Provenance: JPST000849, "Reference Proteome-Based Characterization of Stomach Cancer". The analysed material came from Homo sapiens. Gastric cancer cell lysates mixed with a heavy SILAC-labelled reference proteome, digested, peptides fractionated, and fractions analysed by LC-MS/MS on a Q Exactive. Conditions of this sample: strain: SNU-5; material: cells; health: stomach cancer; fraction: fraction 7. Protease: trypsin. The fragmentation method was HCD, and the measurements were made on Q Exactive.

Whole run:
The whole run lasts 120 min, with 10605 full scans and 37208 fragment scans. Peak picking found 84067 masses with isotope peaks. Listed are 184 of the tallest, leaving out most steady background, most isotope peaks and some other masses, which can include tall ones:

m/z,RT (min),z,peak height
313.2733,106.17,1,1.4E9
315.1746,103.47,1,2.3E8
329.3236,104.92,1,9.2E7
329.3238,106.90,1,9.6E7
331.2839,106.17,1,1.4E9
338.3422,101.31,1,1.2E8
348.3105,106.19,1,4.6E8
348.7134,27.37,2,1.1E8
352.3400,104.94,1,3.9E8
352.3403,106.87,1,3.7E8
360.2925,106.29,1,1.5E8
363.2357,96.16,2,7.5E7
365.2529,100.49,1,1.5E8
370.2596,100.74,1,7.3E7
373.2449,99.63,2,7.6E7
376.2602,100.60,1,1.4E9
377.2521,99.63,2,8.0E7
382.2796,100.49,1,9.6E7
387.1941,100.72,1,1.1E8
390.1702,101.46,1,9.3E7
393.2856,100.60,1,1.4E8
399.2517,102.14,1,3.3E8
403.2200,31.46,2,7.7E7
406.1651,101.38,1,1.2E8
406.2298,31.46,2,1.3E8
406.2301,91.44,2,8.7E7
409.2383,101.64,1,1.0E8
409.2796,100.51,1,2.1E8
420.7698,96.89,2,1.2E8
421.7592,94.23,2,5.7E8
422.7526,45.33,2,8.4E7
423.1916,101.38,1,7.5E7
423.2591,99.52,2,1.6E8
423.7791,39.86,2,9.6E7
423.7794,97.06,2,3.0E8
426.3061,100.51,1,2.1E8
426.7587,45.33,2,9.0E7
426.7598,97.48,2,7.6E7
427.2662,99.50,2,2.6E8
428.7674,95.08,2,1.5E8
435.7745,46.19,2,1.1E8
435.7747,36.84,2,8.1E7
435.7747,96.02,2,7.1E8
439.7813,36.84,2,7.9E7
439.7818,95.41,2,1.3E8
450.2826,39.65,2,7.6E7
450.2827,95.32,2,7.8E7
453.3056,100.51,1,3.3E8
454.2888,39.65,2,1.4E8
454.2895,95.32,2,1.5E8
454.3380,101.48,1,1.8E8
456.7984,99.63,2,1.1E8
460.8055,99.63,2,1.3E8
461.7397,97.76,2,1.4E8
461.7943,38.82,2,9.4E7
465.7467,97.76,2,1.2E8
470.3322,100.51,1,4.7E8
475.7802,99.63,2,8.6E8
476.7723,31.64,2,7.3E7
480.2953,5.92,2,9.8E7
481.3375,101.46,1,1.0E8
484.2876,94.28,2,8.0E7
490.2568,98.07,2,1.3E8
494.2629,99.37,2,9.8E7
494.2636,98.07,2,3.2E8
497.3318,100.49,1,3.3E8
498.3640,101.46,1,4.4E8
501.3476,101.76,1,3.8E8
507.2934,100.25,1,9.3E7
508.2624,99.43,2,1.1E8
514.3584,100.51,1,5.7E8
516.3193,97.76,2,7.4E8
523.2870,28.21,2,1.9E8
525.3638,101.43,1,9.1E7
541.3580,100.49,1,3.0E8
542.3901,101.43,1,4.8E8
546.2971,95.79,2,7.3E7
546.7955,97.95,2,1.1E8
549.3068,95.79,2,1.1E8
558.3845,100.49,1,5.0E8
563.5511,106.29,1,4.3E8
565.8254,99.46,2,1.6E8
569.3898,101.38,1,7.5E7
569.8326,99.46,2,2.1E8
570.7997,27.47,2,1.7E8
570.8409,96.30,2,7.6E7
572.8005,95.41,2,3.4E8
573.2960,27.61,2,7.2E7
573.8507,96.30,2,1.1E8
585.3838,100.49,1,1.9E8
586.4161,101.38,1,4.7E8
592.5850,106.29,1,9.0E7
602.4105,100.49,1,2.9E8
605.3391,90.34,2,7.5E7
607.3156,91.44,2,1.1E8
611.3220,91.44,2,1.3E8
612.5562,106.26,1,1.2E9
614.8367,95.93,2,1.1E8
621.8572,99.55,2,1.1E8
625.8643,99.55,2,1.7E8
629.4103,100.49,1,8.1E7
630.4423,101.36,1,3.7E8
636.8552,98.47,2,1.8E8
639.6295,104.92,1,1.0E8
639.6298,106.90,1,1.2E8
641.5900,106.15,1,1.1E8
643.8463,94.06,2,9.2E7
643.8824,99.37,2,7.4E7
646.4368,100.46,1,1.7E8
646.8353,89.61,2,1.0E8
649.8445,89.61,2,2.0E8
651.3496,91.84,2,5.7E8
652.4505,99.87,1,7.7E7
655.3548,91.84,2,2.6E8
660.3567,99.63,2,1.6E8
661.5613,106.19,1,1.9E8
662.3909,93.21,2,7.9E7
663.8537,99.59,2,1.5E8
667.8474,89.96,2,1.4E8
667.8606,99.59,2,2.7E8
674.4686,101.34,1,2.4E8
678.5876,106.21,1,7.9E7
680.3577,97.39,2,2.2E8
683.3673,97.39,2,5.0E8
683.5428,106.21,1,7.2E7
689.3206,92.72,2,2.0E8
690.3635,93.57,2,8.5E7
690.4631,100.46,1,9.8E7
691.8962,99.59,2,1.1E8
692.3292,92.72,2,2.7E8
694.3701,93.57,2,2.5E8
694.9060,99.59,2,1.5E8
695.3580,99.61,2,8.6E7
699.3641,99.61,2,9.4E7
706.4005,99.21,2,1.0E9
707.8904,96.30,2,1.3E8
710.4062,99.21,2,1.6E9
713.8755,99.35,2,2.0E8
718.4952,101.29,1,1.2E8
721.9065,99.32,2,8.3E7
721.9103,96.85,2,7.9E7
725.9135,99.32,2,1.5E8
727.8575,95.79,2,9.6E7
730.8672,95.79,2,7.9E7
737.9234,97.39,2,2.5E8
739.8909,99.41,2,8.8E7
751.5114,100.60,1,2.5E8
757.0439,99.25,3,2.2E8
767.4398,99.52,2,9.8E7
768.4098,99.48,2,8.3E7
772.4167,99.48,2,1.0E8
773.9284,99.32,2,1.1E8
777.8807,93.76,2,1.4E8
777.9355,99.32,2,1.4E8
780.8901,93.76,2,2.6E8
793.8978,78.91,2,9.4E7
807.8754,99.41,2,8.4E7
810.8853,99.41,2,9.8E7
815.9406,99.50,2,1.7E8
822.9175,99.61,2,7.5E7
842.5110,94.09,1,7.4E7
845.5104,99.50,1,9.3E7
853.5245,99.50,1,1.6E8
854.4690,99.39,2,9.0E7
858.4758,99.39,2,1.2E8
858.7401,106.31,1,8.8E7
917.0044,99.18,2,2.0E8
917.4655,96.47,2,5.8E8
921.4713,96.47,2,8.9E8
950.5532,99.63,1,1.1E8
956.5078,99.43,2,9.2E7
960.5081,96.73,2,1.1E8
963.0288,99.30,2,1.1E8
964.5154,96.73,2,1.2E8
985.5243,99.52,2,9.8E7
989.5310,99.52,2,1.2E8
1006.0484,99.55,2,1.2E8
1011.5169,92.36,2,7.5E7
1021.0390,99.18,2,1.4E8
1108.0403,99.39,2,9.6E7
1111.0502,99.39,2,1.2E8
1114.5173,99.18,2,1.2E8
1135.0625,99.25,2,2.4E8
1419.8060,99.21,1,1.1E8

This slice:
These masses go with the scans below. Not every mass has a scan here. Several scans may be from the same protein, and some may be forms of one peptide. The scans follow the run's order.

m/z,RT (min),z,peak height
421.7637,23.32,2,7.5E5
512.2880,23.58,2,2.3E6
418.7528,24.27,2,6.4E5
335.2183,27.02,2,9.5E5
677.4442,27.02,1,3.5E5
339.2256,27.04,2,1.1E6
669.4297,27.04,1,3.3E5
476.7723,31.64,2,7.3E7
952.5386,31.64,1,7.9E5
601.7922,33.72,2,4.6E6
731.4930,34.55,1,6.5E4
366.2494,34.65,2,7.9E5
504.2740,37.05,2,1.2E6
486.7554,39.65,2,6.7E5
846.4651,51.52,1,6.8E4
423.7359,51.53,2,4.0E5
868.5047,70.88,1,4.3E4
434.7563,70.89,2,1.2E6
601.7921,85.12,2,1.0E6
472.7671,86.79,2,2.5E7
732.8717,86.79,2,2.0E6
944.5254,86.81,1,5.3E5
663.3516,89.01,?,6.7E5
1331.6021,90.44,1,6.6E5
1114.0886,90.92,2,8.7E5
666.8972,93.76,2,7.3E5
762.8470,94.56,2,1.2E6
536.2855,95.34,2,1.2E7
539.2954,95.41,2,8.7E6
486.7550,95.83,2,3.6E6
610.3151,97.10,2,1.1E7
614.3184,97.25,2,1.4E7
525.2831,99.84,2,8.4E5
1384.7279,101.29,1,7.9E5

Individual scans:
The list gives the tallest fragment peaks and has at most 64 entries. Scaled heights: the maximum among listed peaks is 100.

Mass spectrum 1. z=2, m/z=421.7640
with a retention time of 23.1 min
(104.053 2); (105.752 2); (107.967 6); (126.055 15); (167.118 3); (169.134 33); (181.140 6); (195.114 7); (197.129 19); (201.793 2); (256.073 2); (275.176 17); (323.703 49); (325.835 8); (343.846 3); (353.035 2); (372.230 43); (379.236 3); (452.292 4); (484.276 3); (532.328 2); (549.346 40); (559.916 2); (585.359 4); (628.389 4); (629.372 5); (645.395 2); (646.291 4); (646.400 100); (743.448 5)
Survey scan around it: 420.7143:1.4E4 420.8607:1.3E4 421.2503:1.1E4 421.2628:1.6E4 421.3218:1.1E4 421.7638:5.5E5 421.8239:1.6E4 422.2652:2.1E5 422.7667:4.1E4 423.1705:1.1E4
Matches:
1) VPPPALSR[+6.0201] (secure, 99%)
Assignments:
| m/z | ion |
|---|---|
| 167.118 | int PP-CO |
| 169.134 | a2 |
| 181.140 | y1 |
| 195.114 | int PP |
| 197.129 | b2 |
| 275.176 | y5 2+ |
| 323.703 | y6 2+ |
| 372.230 | y7 2+ |
| 379.236 | int PPAL |
| 452.292 | y4 |
| 549.346 | y5 |
| 628.389 | y6-H2O |
| 629.372 | y6-NH3 |
| 646.400 | y6 |
| 743.448 | y7 |

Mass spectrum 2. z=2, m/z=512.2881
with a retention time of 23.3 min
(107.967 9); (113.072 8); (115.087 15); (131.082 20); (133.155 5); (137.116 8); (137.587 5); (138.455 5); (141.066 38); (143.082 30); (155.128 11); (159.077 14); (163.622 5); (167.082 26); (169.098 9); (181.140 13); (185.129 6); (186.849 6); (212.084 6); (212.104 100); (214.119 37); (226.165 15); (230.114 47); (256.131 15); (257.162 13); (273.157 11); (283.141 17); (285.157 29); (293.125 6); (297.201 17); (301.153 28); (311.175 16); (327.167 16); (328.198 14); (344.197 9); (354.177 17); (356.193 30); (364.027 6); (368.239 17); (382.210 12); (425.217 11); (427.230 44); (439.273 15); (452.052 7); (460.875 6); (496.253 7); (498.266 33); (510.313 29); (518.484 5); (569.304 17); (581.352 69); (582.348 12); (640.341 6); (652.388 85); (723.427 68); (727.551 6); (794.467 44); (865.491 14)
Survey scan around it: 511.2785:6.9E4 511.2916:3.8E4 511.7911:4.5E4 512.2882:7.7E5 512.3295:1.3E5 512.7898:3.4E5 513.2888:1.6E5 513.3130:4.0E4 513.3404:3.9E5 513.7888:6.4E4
Matches:
1) GTAAAAAAAAAAK[+8.0142] (secure, 99%)
Assignments:
| m/z | ion |
|---|---|
| 115.087 | int AA-CO |
| 131.082 | a2 |
| 137.116 | y1-H2O |
| 141.066 | b2-H2O |
| 143.082 | int AA |
| 155.128 | y1 |
| 159.077 | b2 |
| 212.104 | b3-H2O |
| 214.119 | int AAA |
| 226.165 | y2 |
| 230.114 | b3 |
| 273.157 | a4 |
| 283.141 | b4-H2O |
| 285.157 | int AAAA |
| 297.201 | y3 |
| 301.153 | b4 |
| 354.177 | b5-H2O |
| 368.239 | y4 |
| 425.217 | b6-H2O |
| 439.273 | y5 |
| 496.253 | b7-H2O |
| 510.313 | y6 |
| 581.352 | y7 |
| 652.388 | y8 |
| 723.427 | y9 |
| 794.467 | y10 |

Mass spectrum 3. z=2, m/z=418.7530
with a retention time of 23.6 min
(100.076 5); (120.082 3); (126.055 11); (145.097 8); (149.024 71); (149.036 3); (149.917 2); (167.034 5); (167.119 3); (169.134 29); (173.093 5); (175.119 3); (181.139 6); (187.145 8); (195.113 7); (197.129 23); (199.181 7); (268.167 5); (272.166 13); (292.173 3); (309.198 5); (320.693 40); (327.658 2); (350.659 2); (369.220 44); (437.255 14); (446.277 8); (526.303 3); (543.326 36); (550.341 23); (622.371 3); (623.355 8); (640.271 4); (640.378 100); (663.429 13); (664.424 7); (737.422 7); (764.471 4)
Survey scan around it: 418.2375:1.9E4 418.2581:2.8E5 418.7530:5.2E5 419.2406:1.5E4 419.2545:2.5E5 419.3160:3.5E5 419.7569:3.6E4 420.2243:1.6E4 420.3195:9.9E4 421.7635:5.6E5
Relative to scan 1, this peptide measures about 6.02 Da lighter. The peaks in common include scan 1's b2. Moved by the same mass, divided by the ion's charge: scan 1's y1 to 175.119, y4 to 446.277, y5 to 543.326, y5 2+ to 272.166, y6 to 640.378.
Matches:
1) VPPPALSR (secure, 99%)
Assignments:
| m/z | ion |
|---|---|
| 167.119 | int PP-CO |
| 169.134 | a2 |
| 175.119 | y1 |
| 195.113 | int PP |
| 197.129 | b2 |
| 272.166 | y5 2+ |
| 320.693 | y6 2+ |
| 369.220 | y7 2+ |
| 446.277 | y4 |
| 526.303 | y5-NH3 |
| 543.326 | y5 |
| 622.371 | y6-H2O |
| 623.355 | y6-NH3 |
| 640.378 | y6 |

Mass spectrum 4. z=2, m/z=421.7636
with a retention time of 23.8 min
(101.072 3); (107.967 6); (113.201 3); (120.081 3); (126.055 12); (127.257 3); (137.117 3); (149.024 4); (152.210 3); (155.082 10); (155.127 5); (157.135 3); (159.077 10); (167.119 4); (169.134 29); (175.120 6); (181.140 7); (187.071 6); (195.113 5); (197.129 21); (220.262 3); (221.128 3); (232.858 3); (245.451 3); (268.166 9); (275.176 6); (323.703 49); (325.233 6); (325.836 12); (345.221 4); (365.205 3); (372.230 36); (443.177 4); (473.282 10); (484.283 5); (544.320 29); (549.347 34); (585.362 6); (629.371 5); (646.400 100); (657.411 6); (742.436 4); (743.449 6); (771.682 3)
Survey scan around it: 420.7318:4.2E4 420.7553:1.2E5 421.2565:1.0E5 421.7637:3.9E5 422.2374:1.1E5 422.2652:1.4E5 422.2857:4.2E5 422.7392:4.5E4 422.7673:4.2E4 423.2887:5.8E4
The same precursor as scan 1. Shared peaks include scan 1's b2, y1, y5, y5 2+, y6, y6 2+, y7 and y7 2+.
Matches:
1) VPPPALSR[+6.0201] (secure, 99%)
Assignments:
| m/z | ion |
|---|---|
| 167.119 | int PP-CO |
| 169.134 | a2 |
| 181.140 | y1 |
| 195.113 | int PP |
| 197.129 | b2 |
| 275.176 | y5 2+ |
| 323.703 | y6 2+ |
| 372.230 | y7 2+ |
| 549.347 | y5 |
| 629.371 | y6-NH3 |
| 646.400 | y6 |
| 743.449 | y7 |

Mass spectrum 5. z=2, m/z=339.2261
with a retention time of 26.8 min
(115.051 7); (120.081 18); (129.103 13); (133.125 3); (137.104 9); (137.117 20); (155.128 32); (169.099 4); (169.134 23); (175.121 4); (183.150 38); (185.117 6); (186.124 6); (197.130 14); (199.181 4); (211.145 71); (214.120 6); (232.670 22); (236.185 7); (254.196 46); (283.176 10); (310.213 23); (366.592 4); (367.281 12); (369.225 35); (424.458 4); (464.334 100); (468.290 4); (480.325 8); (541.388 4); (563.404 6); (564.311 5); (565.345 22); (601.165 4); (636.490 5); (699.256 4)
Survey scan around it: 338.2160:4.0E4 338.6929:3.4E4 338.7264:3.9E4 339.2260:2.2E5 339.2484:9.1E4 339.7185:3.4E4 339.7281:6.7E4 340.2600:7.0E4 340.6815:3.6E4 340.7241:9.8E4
Matches:
1) GGVPLVK[+8.0142] (secure, 99%)
Assignments:
| m/z | ion |
|---|---|
| 115.051 | b2 |
| 137.117 | y1-H2O |
| 155.128 | y1 |
| 186.124 | a3 |
| 214.120 | b3 |
| 232.670 | y4 2+ |
| 236.185 | y2-H2O |
| 254.196 | y2 |
| 310.213 | int VPL |
| 367.281 | y3 |
| 464.334 | y4 |
| 563.404 | y5 |

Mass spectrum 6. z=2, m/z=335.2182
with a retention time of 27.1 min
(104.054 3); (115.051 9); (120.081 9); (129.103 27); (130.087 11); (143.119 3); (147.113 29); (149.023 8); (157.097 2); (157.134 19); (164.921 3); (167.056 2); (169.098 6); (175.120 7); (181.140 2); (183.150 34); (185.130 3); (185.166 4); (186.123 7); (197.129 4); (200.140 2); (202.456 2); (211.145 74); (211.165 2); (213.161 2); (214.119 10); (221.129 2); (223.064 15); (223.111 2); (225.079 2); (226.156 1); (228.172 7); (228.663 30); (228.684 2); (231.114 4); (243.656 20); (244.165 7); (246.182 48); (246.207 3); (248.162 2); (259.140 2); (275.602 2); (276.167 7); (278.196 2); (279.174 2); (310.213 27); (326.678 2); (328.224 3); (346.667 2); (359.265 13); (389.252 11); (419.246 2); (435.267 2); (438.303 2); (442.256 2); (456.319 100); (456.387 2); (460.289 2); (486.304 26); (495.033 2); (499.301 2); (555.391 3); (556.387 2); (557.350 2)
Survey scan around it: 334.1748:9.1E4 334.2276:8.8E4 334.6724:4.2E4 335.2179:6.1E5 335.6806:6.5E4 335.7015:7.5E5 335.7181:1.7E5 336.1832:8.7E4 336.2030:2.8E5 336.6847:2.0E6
Compared with scan 5, this peptide measures about 8.02 Da lighter. Shared peaks include scan 5's b2 and b3. Moved by the same mass, divided by the ion's charge: that scan's y1 to 147.113, y2 to 246.182, y3 to 359.265, y4 to 456.319, y4 2+ to 228.663.
Matches:
1) GGVPLVK (probable, 95%)
Assignments:
| m/z | ion |
|---|---|
| 115.051 | b2 |
| 129.103 | y1-H2O |
| 130.087 | y1-NH3 |
| 147.113 | y1 |
| 157.097 | int GV |
| 183.150 | int PL-CO |
| 185.166 | int LV-CO |
| 186.123 | a3 |
| 197.129 | int VP |
| 211.145 | int PL |
| 213.161 | int LV |
| 214.119 | b3 |
| 228.172 | y2-H2O |
| 228.663 | y4 2+ |
| 246.182 | y2 |
| 278.196 | y5 2+ |
| 310.213 | int VPL |
| 359.265 | y3 |
| 456.319 | y4 |
| 555.391 | y5 |

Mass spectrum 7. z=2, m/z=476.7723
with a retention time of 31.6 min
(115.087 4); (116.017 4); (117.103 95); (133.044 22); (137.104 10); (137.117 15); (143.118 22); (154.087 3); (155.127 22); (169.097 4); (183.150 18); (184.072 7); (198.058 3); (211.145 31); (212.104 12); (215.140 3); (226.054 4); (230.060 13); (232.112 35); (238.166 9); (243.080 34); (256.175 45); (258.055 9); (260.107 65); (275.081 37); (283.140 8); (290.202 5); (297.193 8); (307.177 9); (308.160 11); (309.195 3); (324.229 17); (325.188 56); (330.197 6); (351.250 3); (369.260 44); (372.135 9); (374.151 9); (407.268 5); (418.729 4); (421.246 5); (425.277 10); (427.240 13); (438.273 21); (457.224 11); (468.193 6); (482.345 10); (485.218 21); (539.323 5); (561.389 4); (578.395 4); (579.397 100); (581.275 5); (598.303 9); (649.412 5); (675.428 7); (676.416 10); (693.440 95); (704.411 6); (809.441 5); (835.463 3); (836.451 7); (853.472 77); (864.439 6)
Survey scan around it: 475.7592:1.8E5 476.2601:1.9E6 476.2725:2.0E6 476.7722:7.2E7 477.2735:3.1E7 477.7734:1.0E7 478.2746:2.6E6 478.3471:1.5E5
Matches:
1) VC[+57.0215]NPIITK[+8.0142] (secure, 99%)
Assignments:
| m/z | ion |
|---|---|
| 133.044 | immonium C(cam) |
| 137.117 | y1-H2O |
| 155.127 | y1 |
| 183.150 | int PI-CO |
| 211.145 | int PI |
| 212.104 | int NP |
| 215.140 | int IT |
| 232.112 | a2 |
| 238.166 | y2-H2O |
| 256.175 | y2 |
| 260.107 | b2 |
| 275.081 | int C[+57.0215]N |
| 290.202 | y5 2+ |
| 324.229 | int PII |
| 325.188 | int NPI |
| 351.250 | y3-H2O |
| 369.260 | y3 |
| 372.135 | int C[+57.0215]NP |
| 374.151 | b3 |
| 418.729 | y7-NH3 2+ |
| 425.277 | int PIIT |
| 427.240 | y7 2+ |
| 438.273 | int NPII |
| 482.345 | y4 |
| 485.218 | int C[+57.0215]NPI |
| 561.389 | y5-H2O |
| 579.397 | y5 |
| 675.428 | y6-H2O |
| 676.416 | y6-NH3 |
| 693.440 | y6 |
| 835.463 | y7-H2O |
| 836.451 | y7-NH3 |
| 853.472 | y7 |

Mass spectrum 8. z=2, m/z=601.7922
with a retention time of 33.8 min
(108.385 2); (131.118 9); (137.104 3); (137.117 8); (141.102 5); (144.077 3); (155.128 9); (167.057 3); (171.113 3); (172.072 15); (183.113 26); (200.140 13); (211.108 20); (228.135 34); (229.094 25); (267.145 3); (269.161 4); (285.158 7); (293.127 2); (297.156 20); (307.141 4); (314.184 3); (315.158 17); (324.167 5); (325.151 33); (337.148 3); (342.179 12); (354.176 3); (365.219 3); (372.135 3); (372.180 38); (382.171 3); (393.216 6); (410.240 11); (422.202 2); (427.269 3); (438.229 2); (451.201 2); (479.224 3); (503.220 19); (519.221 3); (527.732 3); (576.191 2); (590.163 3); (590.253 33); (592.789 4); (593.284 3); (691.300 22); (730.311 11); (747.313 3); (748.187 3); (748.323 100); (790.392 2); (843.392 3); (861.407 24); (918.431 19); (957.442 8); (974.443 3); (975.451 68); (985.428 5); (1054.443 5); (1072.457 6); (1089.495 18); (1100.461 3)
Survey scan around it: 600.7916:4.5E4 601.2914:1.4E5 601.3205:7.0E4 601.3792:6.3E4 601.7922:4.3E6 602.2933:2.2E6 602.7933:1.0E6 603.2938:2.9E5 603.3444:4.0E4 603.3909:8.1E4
Matches:
1) LNGGLGTSMGC[+57.0215]K[+8.0142] (secure, 99%)
Assignments:
| m/z | ion |
|---|---|
| 137.117 | y1-H2O |
| 144.077 | int NG-CO |
| 155.128 | y1 |
| 171.113 | int GL |
| 172.072 | int NG |
| 200.140 | a2 |
| 211.108 | b2-NH3 |
| 228.135 | b2 |
| 229.094 | int NGG |
| 267.145 | b3-H2O |
| 285.158 | b3 |
| 314.184 | a4 |
| 315.158 | y2 |
| 324.167 | b4-H2O |
| 325.151 | b4-NH3 |
| 337.148 | y6-H2O 2+ |
| 342.179 | b4 |
| 372.180 | y3 |
| 422.202 | y8-H2O 2+ |
| 451.201 | y9-NH3 2+ |
| 479.224 | y10-H2O 2+ |
| 503.220 | y4 |
| 590.253 | y5 |
| 592.789 | prec-H2O 2+ |
| 593.284 | prec-NH3 2+ |
| 691.300 | y6 |
| 730.311 | y7-H2O |
| 748.323 | y7 |
| 843.392 | y8-H2O |
| 861.407 | y8 |
| 918.431 | y9 |
| 957.442 | y10-H2O |
| 975.451 | y10 |
| 1072.457 | y11-NH3 |
| 1089.495 | y11 |

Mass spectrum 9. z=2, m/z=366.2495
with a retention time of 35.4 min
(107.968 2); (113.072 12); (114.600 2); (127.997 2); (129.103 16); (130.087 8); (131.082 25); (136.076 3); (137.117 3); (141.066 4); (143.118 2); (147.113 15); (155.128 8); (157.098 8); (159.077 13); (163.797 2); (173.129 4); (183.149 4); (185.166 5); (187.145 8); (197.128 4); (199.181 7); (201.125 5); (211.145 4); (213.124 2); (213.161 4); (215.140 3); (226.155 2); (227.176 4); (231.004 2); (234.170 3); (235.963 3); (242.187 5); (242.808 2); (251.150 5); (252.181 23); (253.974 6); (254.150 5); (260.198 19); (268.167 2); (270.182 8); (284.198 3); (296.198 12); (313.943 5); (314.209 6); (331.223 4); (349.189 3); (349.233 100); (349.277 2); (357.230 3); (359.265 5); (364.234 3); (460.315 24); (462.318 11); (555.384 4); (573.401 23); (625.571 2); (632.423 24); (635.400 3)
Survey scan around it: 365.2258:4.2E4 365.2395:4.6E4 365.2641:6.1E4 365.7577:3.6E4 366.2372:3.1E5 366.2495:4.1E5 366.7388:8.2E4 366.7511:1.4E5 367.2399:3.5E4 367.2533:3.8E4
Matches:
1) VGIIPPK[+8.0142] (secure, 99%)
Assignments:
| m/z | ion |
|---|---|
| 129.103 | a2 |
| 137.117 | y1-H2O |
| 155.128 | y1 |
| 157.098 | b2 |
| 183.149 | int IP-CO |
| 199.181 | int II-CO |
| 211.145 | int IP |
| 227.176 | int II |
| 234.170 | y2-H2O |
| 242.187 | a3 |
| 252.181 | y2 |
| 270.182 | b3 |
| 284.198 | int GII |
| 331.223 | y3-H2O |
| 349.233 | y3 |
| 462.318 | y4 |
| 632.423 | y6 |

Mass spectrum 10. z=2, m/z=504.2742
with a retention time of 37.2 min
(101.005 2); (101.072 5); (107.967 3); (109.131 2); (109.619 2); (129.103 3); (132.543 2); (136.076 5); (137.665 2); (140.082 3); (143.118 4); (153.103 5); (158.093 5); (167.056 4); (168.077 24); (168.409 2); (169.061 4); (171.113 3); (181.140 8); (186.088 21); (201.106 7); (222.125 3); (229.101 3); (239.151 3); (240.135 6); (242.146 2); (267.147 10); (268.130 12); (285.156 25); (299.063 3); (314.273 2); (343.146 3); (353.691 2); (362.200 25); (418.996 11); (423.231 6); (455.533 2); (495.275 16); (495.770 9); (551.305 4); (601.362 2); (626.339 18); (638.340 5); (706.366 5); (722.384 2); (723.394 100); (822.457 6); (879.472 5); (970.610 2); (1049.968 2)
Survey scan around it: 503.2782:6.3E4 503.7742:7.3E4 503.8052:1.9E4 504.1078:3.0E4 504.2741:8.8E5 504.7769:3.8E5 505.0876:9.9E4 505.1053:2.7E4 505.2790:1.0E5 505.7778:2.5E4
Matches:
1) QGVPMNSLR[+6.0201] (secure, 99%)
Assignments:
| m/z | ion |
|---|---|
| 101.072 | a1 |
| 158.093 | a2 |
| 168.077 | b2-H2O |
| 169.061 | b2-NH3 |
| 181.140 | y1 |
| 186.088 | b2 |
| 201.106 | int PM-CO |
| 229.101 | int PM |
| 239.151 | y4-H2O 2+ |
| 267.147 | b3-H2O |
| 268.130 | b3-NH3 |
| 285.156 | b3 |
| 343.146 | int PMN |
| 353.691 | y6-NH3 2+ |
| 362.200 | y6 2+ |
| 626.339 | y5 |
| 706.366 | y6-NH3 |
| 723.394 | y6 |
| 822.457 | y7 |

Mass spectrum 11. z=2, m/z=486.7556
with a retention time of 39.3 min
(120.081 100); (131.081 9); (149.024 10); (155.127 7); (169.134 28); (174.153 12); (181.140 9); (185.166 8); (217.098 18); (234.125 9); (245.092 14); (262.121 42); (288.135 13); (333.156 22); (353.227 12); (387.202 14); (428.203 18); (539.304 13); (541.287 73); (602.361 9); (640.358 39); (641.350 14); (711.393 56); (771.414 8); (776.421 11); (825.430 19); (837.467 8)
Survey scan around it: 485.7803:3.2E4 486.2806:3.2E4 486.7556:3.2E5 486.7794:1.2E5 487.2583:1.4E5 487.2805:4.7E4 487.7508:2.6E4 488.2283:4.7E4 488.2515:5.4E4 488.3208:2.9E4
Matches:
1) FNAVLC[+57.0215]SR[+6.0201] (secure, 99%)
Assignments:
| m/z | ion |
|---|---|
| 120.081 | immonium F |
| 181.140 | y1 |
| 234.125 | a2 |
| 245.092 | b2-NH3 |
| 262.121 | b2 |
| 333.156 | b3 |
| 428.203 | y3 |
| 541.287 | y4 |
| 640.358 | y5 |
| 711.393 | y6 |
| 825.430 | y7 |

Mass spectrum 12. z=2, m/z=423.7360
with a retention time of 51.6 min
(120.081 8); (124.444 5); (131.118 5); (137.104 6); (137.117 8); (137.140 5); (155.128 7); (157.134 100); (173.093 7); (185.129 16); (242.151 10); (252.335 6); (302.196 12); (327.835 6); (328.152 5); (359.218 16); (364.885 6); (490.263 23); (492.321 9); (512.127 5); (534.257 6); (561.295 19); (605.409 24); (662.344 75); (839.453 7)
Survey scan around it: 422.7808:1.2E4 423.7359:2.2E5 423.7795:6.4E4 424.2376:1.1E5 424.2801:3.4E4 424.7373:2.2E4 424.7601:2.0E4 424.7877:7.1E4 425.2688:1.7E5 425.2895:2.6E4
Matches:
1) AITAMGFK[+8.0142] (secure, 99%)
Assignments:
| m/z | ion |
|---|---|
| 120.081 | immonium F |
| 137.117 | y1-H2O |
| 155.128 | y1 |
| 157.134 | a2 |
| 173.093 | int TA |
| 185.129 | b2 |
| 302.196 | y2 |
| 359.218 | y3 |
| 490.263 | y4 |
| 561.295 | y5 |
| 662.344 | y6 |

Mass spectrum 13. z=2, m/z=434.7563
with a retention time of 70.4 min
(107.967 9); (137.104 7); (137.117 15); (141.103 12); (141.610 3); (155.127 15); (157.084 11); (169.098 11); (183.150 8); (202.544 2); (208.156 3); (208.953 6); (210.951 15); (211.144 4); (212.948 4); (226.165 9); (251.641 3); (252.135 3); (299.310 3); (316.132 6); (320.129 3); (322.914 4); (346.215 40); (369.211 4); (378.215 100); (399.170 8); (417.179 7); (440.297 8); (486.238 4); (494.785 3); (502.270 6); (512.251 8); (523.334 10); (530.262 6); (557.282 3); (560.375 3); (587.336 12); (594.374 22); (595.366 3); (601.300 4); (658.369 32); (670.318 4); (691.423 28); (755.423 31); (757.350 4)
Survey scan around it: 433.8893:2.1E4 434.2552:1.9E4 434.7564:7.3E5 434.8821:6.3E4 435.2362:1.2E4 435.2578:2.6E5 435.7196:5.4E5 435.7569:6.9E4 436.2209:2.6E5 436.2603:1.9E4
Matches:
1) IPAM[+15.9949]TIAK[+8.0142] (secure, 99%)
Assignments:
| m/z | ion |
|---|---|
| 137.117 | y1-H2O |
| 141.103 | int PA-CO |
| 155.127 | y1 |
| 169.098 | int PA |
| 183.150 | a2 |
| 208.156 | y2-H2O |
| 211.144 | b2 |
| 226.165 | y2 |
| 316.132 | int PAM[+15.9949] |
| 320.129 | int AM[+15.9949]T |
| 346.215 | y7-CH4SO 2+ |
| 369.211 | y7-H2O 2+ |
| 378.215 | y7 2+ |
| 417.179 | int PAM[+15.9949]T |
| 440.297 | y4 |
| 502.270 | a5 |
| 512.251 | b5-H2O |
| 523.334 | y5-CH4SO |
| 530.262 | b5 |
| 587.336 | y5 |
| 594.374 | y6-CH4SO |
| 601.300 | int PAM[+15.9949]TIA |
| 658.369 | y6 |
| 691.423 | y7-CH4SO |
| 755.423 | y7 |

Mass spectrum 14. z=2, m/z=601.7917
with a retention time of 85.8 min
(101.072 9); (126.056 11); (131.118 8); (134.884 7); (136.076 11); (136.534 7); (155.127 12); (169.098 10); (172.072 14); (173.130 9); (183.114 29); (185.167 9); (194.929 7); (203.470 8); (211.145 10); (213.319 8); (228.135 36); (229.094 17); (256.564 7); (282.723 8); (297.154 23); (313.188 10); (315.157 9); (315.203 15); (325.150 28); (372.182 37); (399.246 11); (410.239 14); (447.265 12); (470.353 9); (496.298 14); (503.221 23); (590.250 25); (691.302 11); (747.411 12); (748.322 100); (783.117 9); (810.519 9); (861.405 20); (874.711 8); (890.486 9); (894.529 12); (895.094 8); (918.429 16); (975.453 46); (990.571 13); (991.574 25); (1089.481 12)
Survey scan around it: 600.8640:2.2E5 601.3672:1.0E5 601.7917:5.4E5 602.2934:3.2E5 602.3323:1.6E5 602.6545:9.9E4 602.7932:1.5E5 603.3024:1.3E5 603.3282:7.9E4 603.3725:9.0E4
The same precursor as scan 8, but 52 min later. The peaks in common include scan 8's y3, y4, y5, y6, y7, y8, y9 and y10.
Matches:
1) LNGGLGTSMGC[+57.0215]K[+8.0142] (secure, 99%)
Assignments:
| m/z | ion |
|---|---|
| 155.127 | y1 |
| 172.072 | int NG |
| 228.135 | b2 |
| 229.094 | int NGG |
| 315.157 | y2 |
| 325.150 | b4-NH3 |
| 372.182 | y3 |
| 503.221 | y4 |
| 590.250 | y5 |
| 691.302 | y6 |
| 748.322 | y7 |
| 861.405 | y8 |
| 918.429 | y9 |
| 975.453 | y10 |

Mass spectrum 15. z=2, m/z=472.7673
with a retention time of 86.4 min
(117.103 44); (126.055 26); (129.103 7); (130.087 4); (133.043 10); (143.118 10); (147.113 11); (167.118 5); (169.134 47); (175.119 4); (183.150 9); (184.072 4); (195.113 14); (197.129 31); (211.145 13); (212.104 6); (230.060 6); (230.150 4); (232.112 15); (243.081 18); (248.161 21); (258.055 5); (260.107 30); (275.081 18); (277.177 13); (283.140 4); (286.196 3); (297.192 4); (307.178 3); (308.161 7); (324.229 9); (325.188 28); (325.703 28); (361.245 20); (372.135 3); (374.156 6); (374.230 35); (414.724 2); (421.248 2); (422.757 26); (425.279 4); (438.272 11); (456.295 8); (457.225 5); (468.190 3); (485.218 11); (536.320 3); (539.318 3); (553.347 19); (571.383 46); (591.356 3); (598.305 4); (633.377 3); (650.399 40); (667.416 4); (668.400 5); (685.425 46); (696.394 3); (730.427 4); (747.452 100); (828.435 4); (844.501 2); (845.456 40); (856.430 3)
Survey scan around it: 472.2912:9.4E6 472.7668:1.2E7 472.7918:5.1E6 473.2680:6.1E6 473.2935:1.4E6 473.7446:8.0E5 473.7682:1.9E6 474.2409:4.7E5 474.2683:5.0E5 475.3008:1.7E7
Relative to scan 7, this peptide measures about 8.01 Da lighter. Recurring here: scan 7's b2. Shifted by that mass, divided by the ion's charge: scan 7's y1 to 147.113, y2 to 248.161, y3 to 361.245, y5 to 571.383, y5 2+ to 286.196.
Matches:
1) VC[+57.0215]NPIITK (secure, 99%)
Assignments:
| m/z | ion |
|---|---|
| 129.103 | y1-H2O |
| 130.087 | y1-NH3 |
| 133.043 | immonium C(cam) |
| 147.113 | y1 |
| 230.150 | y2-H2O |
| 232.112 | a2 |
| 248.161 | y2 |
| 260.107 | b2 |
| 286.196 | y5 2+ |
| 324.229 | int PII |
| 325.188 | int NPI |
| 361.245 | y3 |
| 372.135 | int C[+57.0215]NP |
| 425.279 | int PIIT |
| 438.272 | int NPII |
| 485.218 | int C[+57.0215]NPI |
| 571.383 | y5 |
| 667.416 | y6-H2O |
| 668.400 | y6-NH3 |
| 685.425 | y6 |
| 828.435 | y7-NH3 |
| 845.456 | y7 |

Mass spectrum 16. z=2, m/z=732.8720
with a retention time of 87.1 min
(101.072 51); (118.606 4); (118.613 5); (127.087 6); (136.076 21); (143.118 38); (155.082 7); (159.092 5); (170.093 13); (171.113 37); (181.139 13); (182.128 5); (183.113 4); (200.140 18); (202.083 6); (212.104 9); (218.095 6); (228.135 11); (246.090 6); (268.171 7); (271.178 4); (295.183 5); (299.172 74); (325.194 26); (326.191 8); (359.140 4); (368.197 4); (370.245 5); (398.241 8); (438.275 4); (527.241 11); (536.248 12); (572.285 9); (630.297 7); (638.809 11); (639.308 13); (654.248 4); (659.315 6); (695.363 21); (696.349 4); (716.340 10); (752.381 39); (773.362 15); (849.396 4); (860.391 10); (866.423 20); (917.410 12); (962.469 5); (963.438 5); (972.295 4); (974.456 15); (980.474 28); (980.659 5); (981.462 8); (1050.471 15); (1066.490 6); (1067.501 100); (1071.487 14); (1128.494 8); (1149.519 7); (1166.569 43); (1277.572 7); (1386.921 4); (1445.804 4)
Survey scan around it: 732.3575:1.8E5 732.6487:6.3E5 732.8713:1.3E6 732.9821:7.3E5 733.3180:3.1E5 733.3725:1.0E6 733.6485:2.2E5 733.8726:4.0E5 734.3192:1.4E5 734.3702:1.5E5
Matches:
1) GIQVSNNGPC[+57.0215]LGSR[+6.0201] (secure, 99%)
Assignments:
| m/z | ion |
|---|---|
| 101.072 | immonium Q |
| 127.087 | int GP-CO |
| 143.118 | a2 |
| 155.082 | int GP |
| 171.113 | b2 |
| 181.139 | y1 |
| 200.140 | int QV-CO |
| 202.083 | int SN |
| 228.135 | int QV |
| 268.171 | y2 |
| 271.178 | a3 |
| 299.172 | b3 |
| 325.194 | y3 |
| 370.245 | a4 |
| 398.241 | b4 |
| 438.275 | y4 |
| 638.809 | y12-H2O 2+ |
| 639.308 | y12-NH3 2+ |
| 695.363 | y6 |
| 752.381 | y7 |
| 849.396 | y8-NH3 |
| 866.423 | y8 |
| 962.469 | y9-H2O |
| 963.438 | y9-NH3 |
| 980.474 | y9 |
| 1050.471 | y10-NH3 |
| 1067.501 | y10 |
| 1166.569 | y11 |

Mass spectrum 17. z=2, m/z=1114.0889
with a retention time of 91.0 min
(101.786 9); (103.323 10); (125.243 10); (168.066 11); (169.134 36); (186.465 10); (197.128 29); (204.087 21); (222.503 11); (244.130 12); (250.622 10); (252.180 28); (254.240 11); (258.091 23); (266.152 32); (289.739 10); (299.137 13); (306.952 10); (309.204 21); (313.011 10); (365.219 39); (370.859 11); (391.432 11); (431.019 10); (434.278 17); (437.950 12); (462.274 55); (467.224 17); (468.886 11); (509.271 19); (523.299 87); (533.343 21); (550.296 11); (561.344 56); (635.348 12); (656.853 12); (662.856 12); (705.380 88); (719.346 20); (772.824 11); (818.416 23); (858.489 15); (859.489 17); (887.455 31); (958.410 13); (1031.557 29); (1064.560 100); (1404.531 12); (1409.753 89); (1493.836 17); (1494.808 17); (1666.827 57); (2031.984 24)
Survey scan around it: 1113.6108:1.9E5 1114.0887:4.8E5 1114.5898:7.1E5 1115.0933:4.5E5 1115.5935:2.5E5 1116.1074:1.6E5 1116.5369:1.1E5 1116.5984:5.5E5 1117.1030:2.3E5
Matches:
1) VPPAPVPC[+57.0215]PPPSPGPSAVPSSPK[+8.0142] (probable, 90%)
Assignments:
| m/z | ion |
|---|---|
| 169.134 | a2 |
| 197.128 | b2 |
| 252.180 | y2 |
| 258.091 | int PC[+57.0215] |
| 266.152 | int PPA |
| 365.219 | b4 |
| 434.278 | a5 |
| 462.274 | b5 |
| 509.271 | int PGPSAV |
| 523.299 | y5 |
| 533.343 | a6 |
| 561.344 | b6 |
| 656.853 | y14 2+ |
| 705.380 | y15 2+ |
| 818.416 | b8 |
| 859.489 | y9-H2O |
| 1031.557 | y11 |
| 1064.560 | y22 2+ |
| 1409.753 | y15 |
| 1666.827 | y17 |

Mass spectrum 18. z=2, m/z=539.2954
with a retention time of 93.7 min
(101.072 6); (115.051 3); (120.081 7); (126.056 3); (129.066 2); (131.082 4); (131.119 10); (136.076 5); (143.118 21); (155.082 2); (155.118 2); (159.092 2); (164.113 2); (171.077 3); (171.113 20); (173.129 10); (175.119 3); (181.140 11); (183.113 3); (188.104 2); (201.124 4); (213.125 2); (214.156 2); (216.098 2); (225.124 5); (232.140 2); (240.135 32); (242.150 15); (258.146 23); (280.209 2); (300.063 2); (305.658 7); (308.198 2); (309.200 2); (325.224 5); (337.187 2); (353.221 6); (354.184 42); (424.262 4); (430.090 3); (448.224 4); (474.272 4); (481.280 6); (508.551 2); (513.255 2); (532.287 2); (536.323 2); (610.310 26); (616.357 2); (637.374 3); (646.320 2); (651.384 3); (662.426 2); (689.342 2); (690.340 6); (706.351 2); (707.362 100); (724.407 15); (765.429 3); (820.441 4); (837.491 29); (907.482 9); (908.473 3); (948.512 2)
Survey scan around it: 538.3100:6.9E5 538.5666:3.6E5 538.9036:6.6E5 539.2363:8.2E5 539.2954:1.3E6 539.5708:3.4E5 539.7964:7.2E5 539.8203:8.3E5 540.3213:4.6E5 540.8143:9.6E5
Matches:
1) GLSLPPAC[+57.0215]TR[+6.0201] (secure, 99%)
Assignments:
| m/z | ion |
|---|---|
| 143.118 | a2 |
| 164.113 | y1-NH3 |
| 171.113 | b2 |
| 173.129 | int LS-CO |
| 181.140 | y1 |
| 183.113 | int LS-H2O |
| 201.124 | int LS |
| 240.135 | b3-H2O |
| 258.146 | b3 |
| 305.658 | y5 2+ |
| 308.198 | int LPP |
| 353.221 | b4-H2O |
| 354.184 | y6 2+ |
| 513.255 | y4 |
| 610.310 | y5 |
| 690.340 | y6-NH3 |
| 707.362 | y6 |
| 820.441 | y7 |
| 907.482 | y8 |

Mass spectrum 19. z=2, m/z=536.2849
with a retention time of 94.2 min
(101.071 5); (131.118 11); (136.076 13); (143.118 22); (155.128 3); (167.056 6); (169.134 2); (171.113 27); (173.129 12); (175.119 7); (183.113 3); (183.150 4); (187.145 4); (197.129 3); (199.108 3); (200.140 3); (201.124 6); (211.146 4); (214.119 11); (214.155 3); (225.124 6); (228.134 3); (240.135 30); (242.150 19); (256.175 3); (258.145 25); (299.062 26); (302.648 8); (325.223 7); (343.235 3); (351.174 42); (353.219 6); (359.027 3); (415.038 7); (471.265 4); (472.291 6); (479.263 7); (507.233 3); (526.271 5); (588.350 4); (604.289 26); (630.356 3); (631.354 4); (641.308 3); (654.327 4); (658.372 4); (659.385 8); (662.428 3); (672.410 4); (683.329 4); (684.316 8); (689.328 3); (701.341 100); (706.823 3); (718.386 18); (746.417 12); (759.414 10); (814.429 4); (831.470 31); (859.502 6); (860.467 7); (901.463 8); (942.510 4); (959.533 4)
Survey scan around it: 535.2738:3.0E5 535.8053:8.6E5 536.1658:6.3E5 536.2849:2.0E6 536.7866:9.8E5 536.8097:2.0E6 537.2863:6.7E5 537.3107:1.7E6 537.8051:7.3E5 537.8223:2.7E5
Relative to scan 18, this peptide measures about 6.02 Da lighter. Shared peaks include scan 18's b2 and b3. Moved by the same mass, divided by the ion's charge: scan 18's y1 to 175.119, y4 to 507.233, y5 to 604.289, y5 2+ to 302.648, y6 to 701.341.
Matches:
1) GLSLPPAC[+57.0215]TR (secure, 99%)
Assignments:
| m/z | ion |
|---|---|
| 143.118 | a2 |
| 171.113 | b2 |
| 173.129 | int LS-CO |
| 175.119 | y1 |
| 183.113 | int LS-H2O |
| 183.150 | int LP-CO |
| 201.124 | int LS |
| 211.146 | int LP |
| 240.135 | b3-H2O |
| 258.145 | b3 |
| 302.648 | y5 2+ |
| 351.174 | y6 2+ |
| 353.219 | b4-H2O |
| 507.233 | y4 |
| 604.289 | y5 |
| 683.329 | y6-H2O |
| 684.316 | y6-NH3 |
| 701.341 | y6 |
| 814.429 | y7 |
| 901.463 | y8 |

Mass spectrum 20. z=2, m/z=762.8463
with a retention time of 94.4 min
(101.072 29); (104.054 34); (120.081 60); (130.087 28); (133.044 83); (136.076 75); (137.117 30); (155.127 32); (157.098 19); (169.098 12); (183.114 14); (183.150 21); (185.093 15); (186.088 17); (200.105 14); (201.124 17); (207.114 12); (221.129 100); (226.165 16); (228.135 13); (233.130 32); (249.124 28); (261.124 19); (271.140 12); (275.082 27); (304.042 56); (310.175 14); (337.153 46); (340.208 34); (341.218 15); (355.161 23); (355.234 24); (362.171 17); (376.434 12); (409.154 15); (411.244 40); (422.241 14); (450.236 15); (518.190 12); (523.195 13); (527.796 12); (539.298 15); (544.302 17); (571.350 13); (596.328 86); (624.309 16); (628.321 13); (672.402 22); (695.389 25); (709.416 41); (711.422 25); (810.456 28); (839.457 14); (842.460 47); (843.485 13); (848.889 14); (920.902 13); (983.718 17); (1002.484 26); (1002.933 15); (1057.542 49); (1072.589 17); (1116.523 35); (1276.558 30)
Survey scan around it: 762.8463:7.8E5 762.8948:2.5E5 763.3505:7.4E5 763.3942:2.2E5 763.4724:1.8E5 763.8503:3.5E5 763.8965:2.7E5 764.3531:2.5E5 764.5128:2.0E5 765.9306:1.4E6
Matches:
1) TFC[+57.0215]NC[+57.0215]FVGQAGQK[+8.0142] (secure, 99%)
Assignments:
| m/z | ion |
|---|---|
| 101.072 | immonium Q |
| 120.081 | immonium F |
| 133.044 | immonium C(cam) |
| 137.117 | y1-H2O |
| 155.127 | y1 |
| 221.129 | a2 |
| 249.124 | b2 |
| 340.208 | y3 |
| 409.154 | b3 |
| 411.244 | y4 |
| 523.195 | b4 |
| 539.298 | y5 |
| 596.328 | y6 |
| 695.389 | y7 |
| 842.460 | y8 |
| 1002.484 | y9 |
| 1116.523 | y10 |
| 1276.558 | y11 |

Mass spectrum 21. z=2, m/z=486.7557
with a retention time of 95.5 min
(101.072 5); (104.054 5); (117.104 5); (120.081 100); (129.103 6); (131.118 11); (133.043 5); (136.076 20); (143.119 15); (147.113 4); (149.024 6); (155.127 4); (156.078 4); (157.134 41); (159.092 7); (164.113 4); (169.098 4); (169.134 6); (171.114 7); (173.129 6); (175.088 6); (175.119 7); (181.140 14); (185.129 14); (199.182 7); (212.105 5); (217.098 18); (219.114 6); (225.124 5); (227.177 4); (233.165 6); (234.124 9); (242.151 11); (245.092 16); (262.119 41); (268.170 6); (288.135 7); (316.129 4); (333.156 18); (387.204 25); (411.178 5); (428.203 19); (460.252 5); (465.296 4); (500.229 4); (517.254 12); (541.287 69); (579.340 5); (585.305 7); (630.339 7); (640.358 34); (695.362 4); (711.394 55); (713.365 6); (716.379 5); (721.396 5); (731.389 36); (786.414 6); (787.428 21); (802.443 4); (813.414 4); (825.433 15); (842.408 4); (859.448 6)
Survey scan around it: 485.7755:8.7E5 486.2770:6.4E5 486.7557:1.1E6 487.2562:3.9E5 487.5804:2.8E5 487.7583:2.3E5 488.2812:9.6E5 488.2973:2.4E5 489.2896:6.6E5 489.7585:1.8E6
Same precursor as scan 11, but 56 min later. The peaks in common include that scan's b2, b3, y1, y3, y4, y5, y6 and y7.
Matches:
1) FNAVLC[+57.0215]SR[+6.0201] (secure, 99%)
Assignments:
| m/z | ion |
|---|---|
| 120.081 | immonium F |
| 133.043 | immonium C(cam) |
| 143.119 | int AV-CO |
| 164.113 | y1-NH3 |
| 171.114 | int AV |
| 181.140 | y1 |
| 234.124 | a2 |
| 245.092 | b2-NH3 |
| 262.119 | b2 |
| 268.170 | y2 |
| 316.129 | b3-NH3 |
| 333.156 | b3 |
| 411.178 | y3-NH3 |
| 428.203 | y3 |
| 541.287 | y4 |
| 640.358 | y5 |
| 711.394 | y6 |
| 825.433 | y7 |

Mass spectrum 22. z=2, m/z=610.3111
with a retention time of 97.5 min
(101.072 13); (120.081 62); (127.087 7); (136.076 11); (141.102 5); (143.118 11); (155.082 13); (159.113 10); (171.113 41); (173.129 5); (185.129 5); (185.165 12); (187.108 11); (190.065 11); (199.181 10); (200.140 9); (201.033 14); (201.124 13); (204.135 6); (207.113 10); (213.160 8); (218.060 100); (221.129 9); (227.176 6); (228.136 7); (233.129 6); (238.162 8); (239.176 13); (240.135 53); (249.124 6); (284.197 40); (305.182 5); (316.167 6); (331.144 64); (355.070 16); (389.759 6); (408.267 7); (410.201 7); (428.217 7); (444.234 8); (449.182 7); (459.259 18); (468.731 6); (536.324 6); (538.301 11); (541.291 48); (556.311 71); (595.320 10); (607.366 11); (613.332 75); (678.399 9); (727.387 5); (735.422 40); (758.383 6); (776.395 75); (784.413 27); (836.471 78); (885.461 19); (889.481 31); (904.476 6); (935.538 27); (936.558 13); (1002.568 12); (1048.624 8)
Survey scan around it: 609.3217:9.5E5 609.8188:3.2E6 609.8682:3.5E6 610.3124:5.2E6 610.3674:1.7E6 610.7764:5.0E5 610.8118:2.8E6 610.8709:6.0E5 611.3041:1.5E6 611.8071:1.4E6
Matches:
1) GC[+57.0215]LLYGPPGTGK (secure, 99%)
Assignments:
| m/z | ion |
|---|---|
| 127.087 | int GP-CO |
| 136.076 | immonium Y |
| 155.082 | int GP |
| 187.108 | y2-NH3 |
| 190.065 | a2 |
| 199.181 | int LL-CO |
| 204.135 | y2 |
| 218.060 | b2 |
| 227.176 | int LL |
| 305.182 | y3 |
| 331.144 | b3 |
| 459.259 | y5 |
| 538.301 | y6-H2O |
| 556.311 | y6 |
| 595.320 | y7-H2O |
| 613.332 | y7 |
| 758.383 | y8-H2O |
| 776.395 | y8 |
| 889.481 | y9 |
| 1002.568 | y10 |

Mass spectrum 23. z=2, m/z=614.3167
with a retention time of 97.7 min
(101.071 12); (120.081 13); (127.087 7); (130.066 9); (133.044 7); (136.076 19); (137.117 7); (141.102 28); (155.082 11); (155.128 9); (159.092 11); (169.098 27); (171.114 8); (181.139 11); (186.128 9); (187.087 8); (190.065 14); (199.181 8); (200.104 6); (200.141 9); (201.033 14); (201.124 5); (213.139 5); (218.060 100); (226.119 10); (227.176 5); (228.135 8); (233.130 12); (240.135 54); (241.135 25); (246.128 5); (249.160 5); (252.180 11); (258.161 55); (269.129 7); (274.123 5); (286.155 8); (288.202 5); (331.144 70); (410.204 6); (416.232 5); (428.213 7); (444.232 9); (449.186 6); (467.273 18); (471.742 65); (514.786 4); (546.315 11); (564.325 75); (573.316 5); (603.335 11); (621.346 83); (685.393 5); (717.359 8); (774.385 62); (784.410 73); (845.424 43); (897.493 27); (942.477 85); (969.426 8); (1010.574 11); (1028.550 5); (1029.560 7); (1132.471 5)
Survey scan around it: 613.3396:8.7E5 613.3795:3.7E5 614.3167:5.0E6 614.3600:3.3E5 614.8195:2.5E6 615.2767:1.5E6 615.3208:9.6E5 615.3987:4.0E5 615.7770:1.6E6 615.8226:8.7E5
Compared with scan 22, the neutral mass is about 8.01 Da heavier. Shared peaks include scan 22's b2 and b3. Moved by the same mass: that scan's y5 to 467.273, y6 to 564.325, y7 to 621.346, y8 to 784.410, y9 to 897.493.
Matches:
1) GC[+57.0215]LLYGPPGTGK[+8.0142] (secure, 99%)
Assignments:
| m/z | ion |
|---|---|
| 127.087 | int GP-CO |
| 133.044 | immonium C(cam) |
| 136.076 | immonium Y |
| 137.117 | y1-H2O |
| 155.082 | int GP |
| 155.128 | y1 |
| 190.065 | a2 |
| 199.181 | int LL-CO |
| 218.060 | b2 |
| 227.176 | int LL |
| 246.128 | int C[+57.0215]L-CO |
| 274.123 | int C[+57.0215]L |
| 331.144 | b3 |
| 410.204 | int PPGTG |
| 416.232 | a4 |
| 444.232 | b4 |
| 467.273 | y5 |
| 546.315 | y6-H2O |
| 564.325 | y6 |
| 603.335 | y7-H2O |
| 621.346 | y7 |
| 784.410 | y8 |
| 897.493 | y9 |
| 1010.574 | y10 |

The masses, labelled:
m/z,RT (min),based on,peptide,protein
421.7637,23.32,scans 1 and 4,VPPPALSR[+6.0201],EIF3A
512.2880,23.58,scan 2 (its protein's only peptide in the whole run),GTAAAAAAAAAAK[+8.0142],RPL14 (rests on one peptide)
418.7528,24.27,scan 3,VPPPALSR,EIF3A
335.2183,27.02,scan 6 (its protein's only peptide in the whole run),GGVPLVK,EIF3CL (or a close relative) (rests on one peptide)
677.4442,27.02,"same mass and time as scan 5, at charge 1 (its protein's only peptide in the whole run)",GGVPLVK[+8.0142],EIF3CL (or a close relative) (rests on one peptide)
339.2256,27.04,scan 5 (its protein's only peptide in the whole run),GGVPLVK[+8.0142],EIF3CL (or a close relative) (rests on one peptide)
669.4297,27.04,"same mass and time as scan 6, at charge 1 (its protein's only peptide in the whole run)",GGVPLVK,EIF3CL (or a close relative) (rests on one peptide)
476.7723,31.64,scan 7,VC[+57.0215]NPIITK[+8.0142],HSPA8
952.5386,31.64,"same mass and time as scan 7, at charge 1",VC[+57.0215]NPIITK[+8.0142],HSPA8
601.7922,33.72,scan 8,LNGGLGTSMGC[+57.0215]K[+8.0142],UGP2
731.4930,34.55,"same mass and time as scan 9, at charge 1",VGIIPPK[+8.0142],PSMC6
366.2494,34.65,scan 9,VGIIPPK[+8.0142],PSMC6
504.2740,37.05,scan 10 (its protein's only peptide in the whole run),QGVPMNSLR[+6.0201],SUMO1 (rests on one peptide)
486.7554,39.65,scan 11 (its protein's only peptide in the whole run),FNAVLC[+57.0215]SR[+6.0201],ANXA11 (rests on one peptide)
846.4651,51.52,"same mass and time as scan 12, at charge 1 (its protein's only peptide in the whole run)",AITAMGFK[+8.0142],DDX27 (rests on one peptide)
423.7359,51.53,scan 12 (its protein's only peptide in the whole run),AITAMGFK[+8.0142],DDX27 (rests on one peptide)
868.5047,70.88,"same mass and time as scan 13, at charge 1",IPAM[+15.9949]TIAK[+8.0142],HSPD1
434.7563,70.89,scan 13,IPAM[+15.9949]TIAK[+8.0142],HSPD1
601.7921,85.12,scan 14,LNGGLGTSMGC[+57.0215]K[+8.0142],UGP2
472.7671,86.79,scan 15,VC[+57.0215]NPIITK,HSPA8
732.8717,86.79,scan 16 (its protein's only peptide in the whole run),GIQVSNNGPC[+57.0215]LGSR[+6.0201],ACSL1 (rests on one peptide)
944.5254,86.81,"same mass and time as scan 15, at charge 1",VC[+57.0215]NPIITK,HSPA8
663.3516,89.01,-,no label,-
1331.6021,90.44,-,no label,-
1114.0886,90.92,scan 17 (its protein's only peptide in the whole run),VPPAPVPC[+57.0215]PPPSPGPSAVPSSPK[+8.0142],BAG3 (rests on one peptide)
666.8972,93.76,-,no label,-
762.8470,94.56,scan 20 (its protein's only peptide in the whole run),TFC[+57.0215]NC[+57.0215]FVGQAGQK[+8.0142],PLAA (rests on one peptide)
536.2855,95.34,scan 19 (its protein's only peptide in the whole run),GLSLPPAC[+57.0215]TR,CKMT1A (or a close relative) (rests on one peptide)
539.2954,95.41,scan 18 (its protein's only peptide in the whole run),GLSLPPAC[+57.0215]TR[+6.0201],CKMT1A (or a close relative) (rests on one peptide)
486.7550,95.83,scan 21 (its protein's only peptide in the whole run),FNAVLC[+57.0215]SR[+6.0201],ANXA11 (rests on one peptide)
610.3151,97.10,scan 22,GC[+57.0215]LLYGPPGTGK,PSMC6
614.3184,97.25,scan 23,GC[+57.0215]LLYGPPGTGK[+8.0142],PSMC6
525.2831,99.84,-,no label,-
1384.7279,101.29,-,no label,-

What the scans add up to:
- Scans 9, 22 and 23: 2 peptides of 26S proteasome regulatory subunit 10B (PSMC6, P62333). These scans cover residues 162-180 of its 389 residues.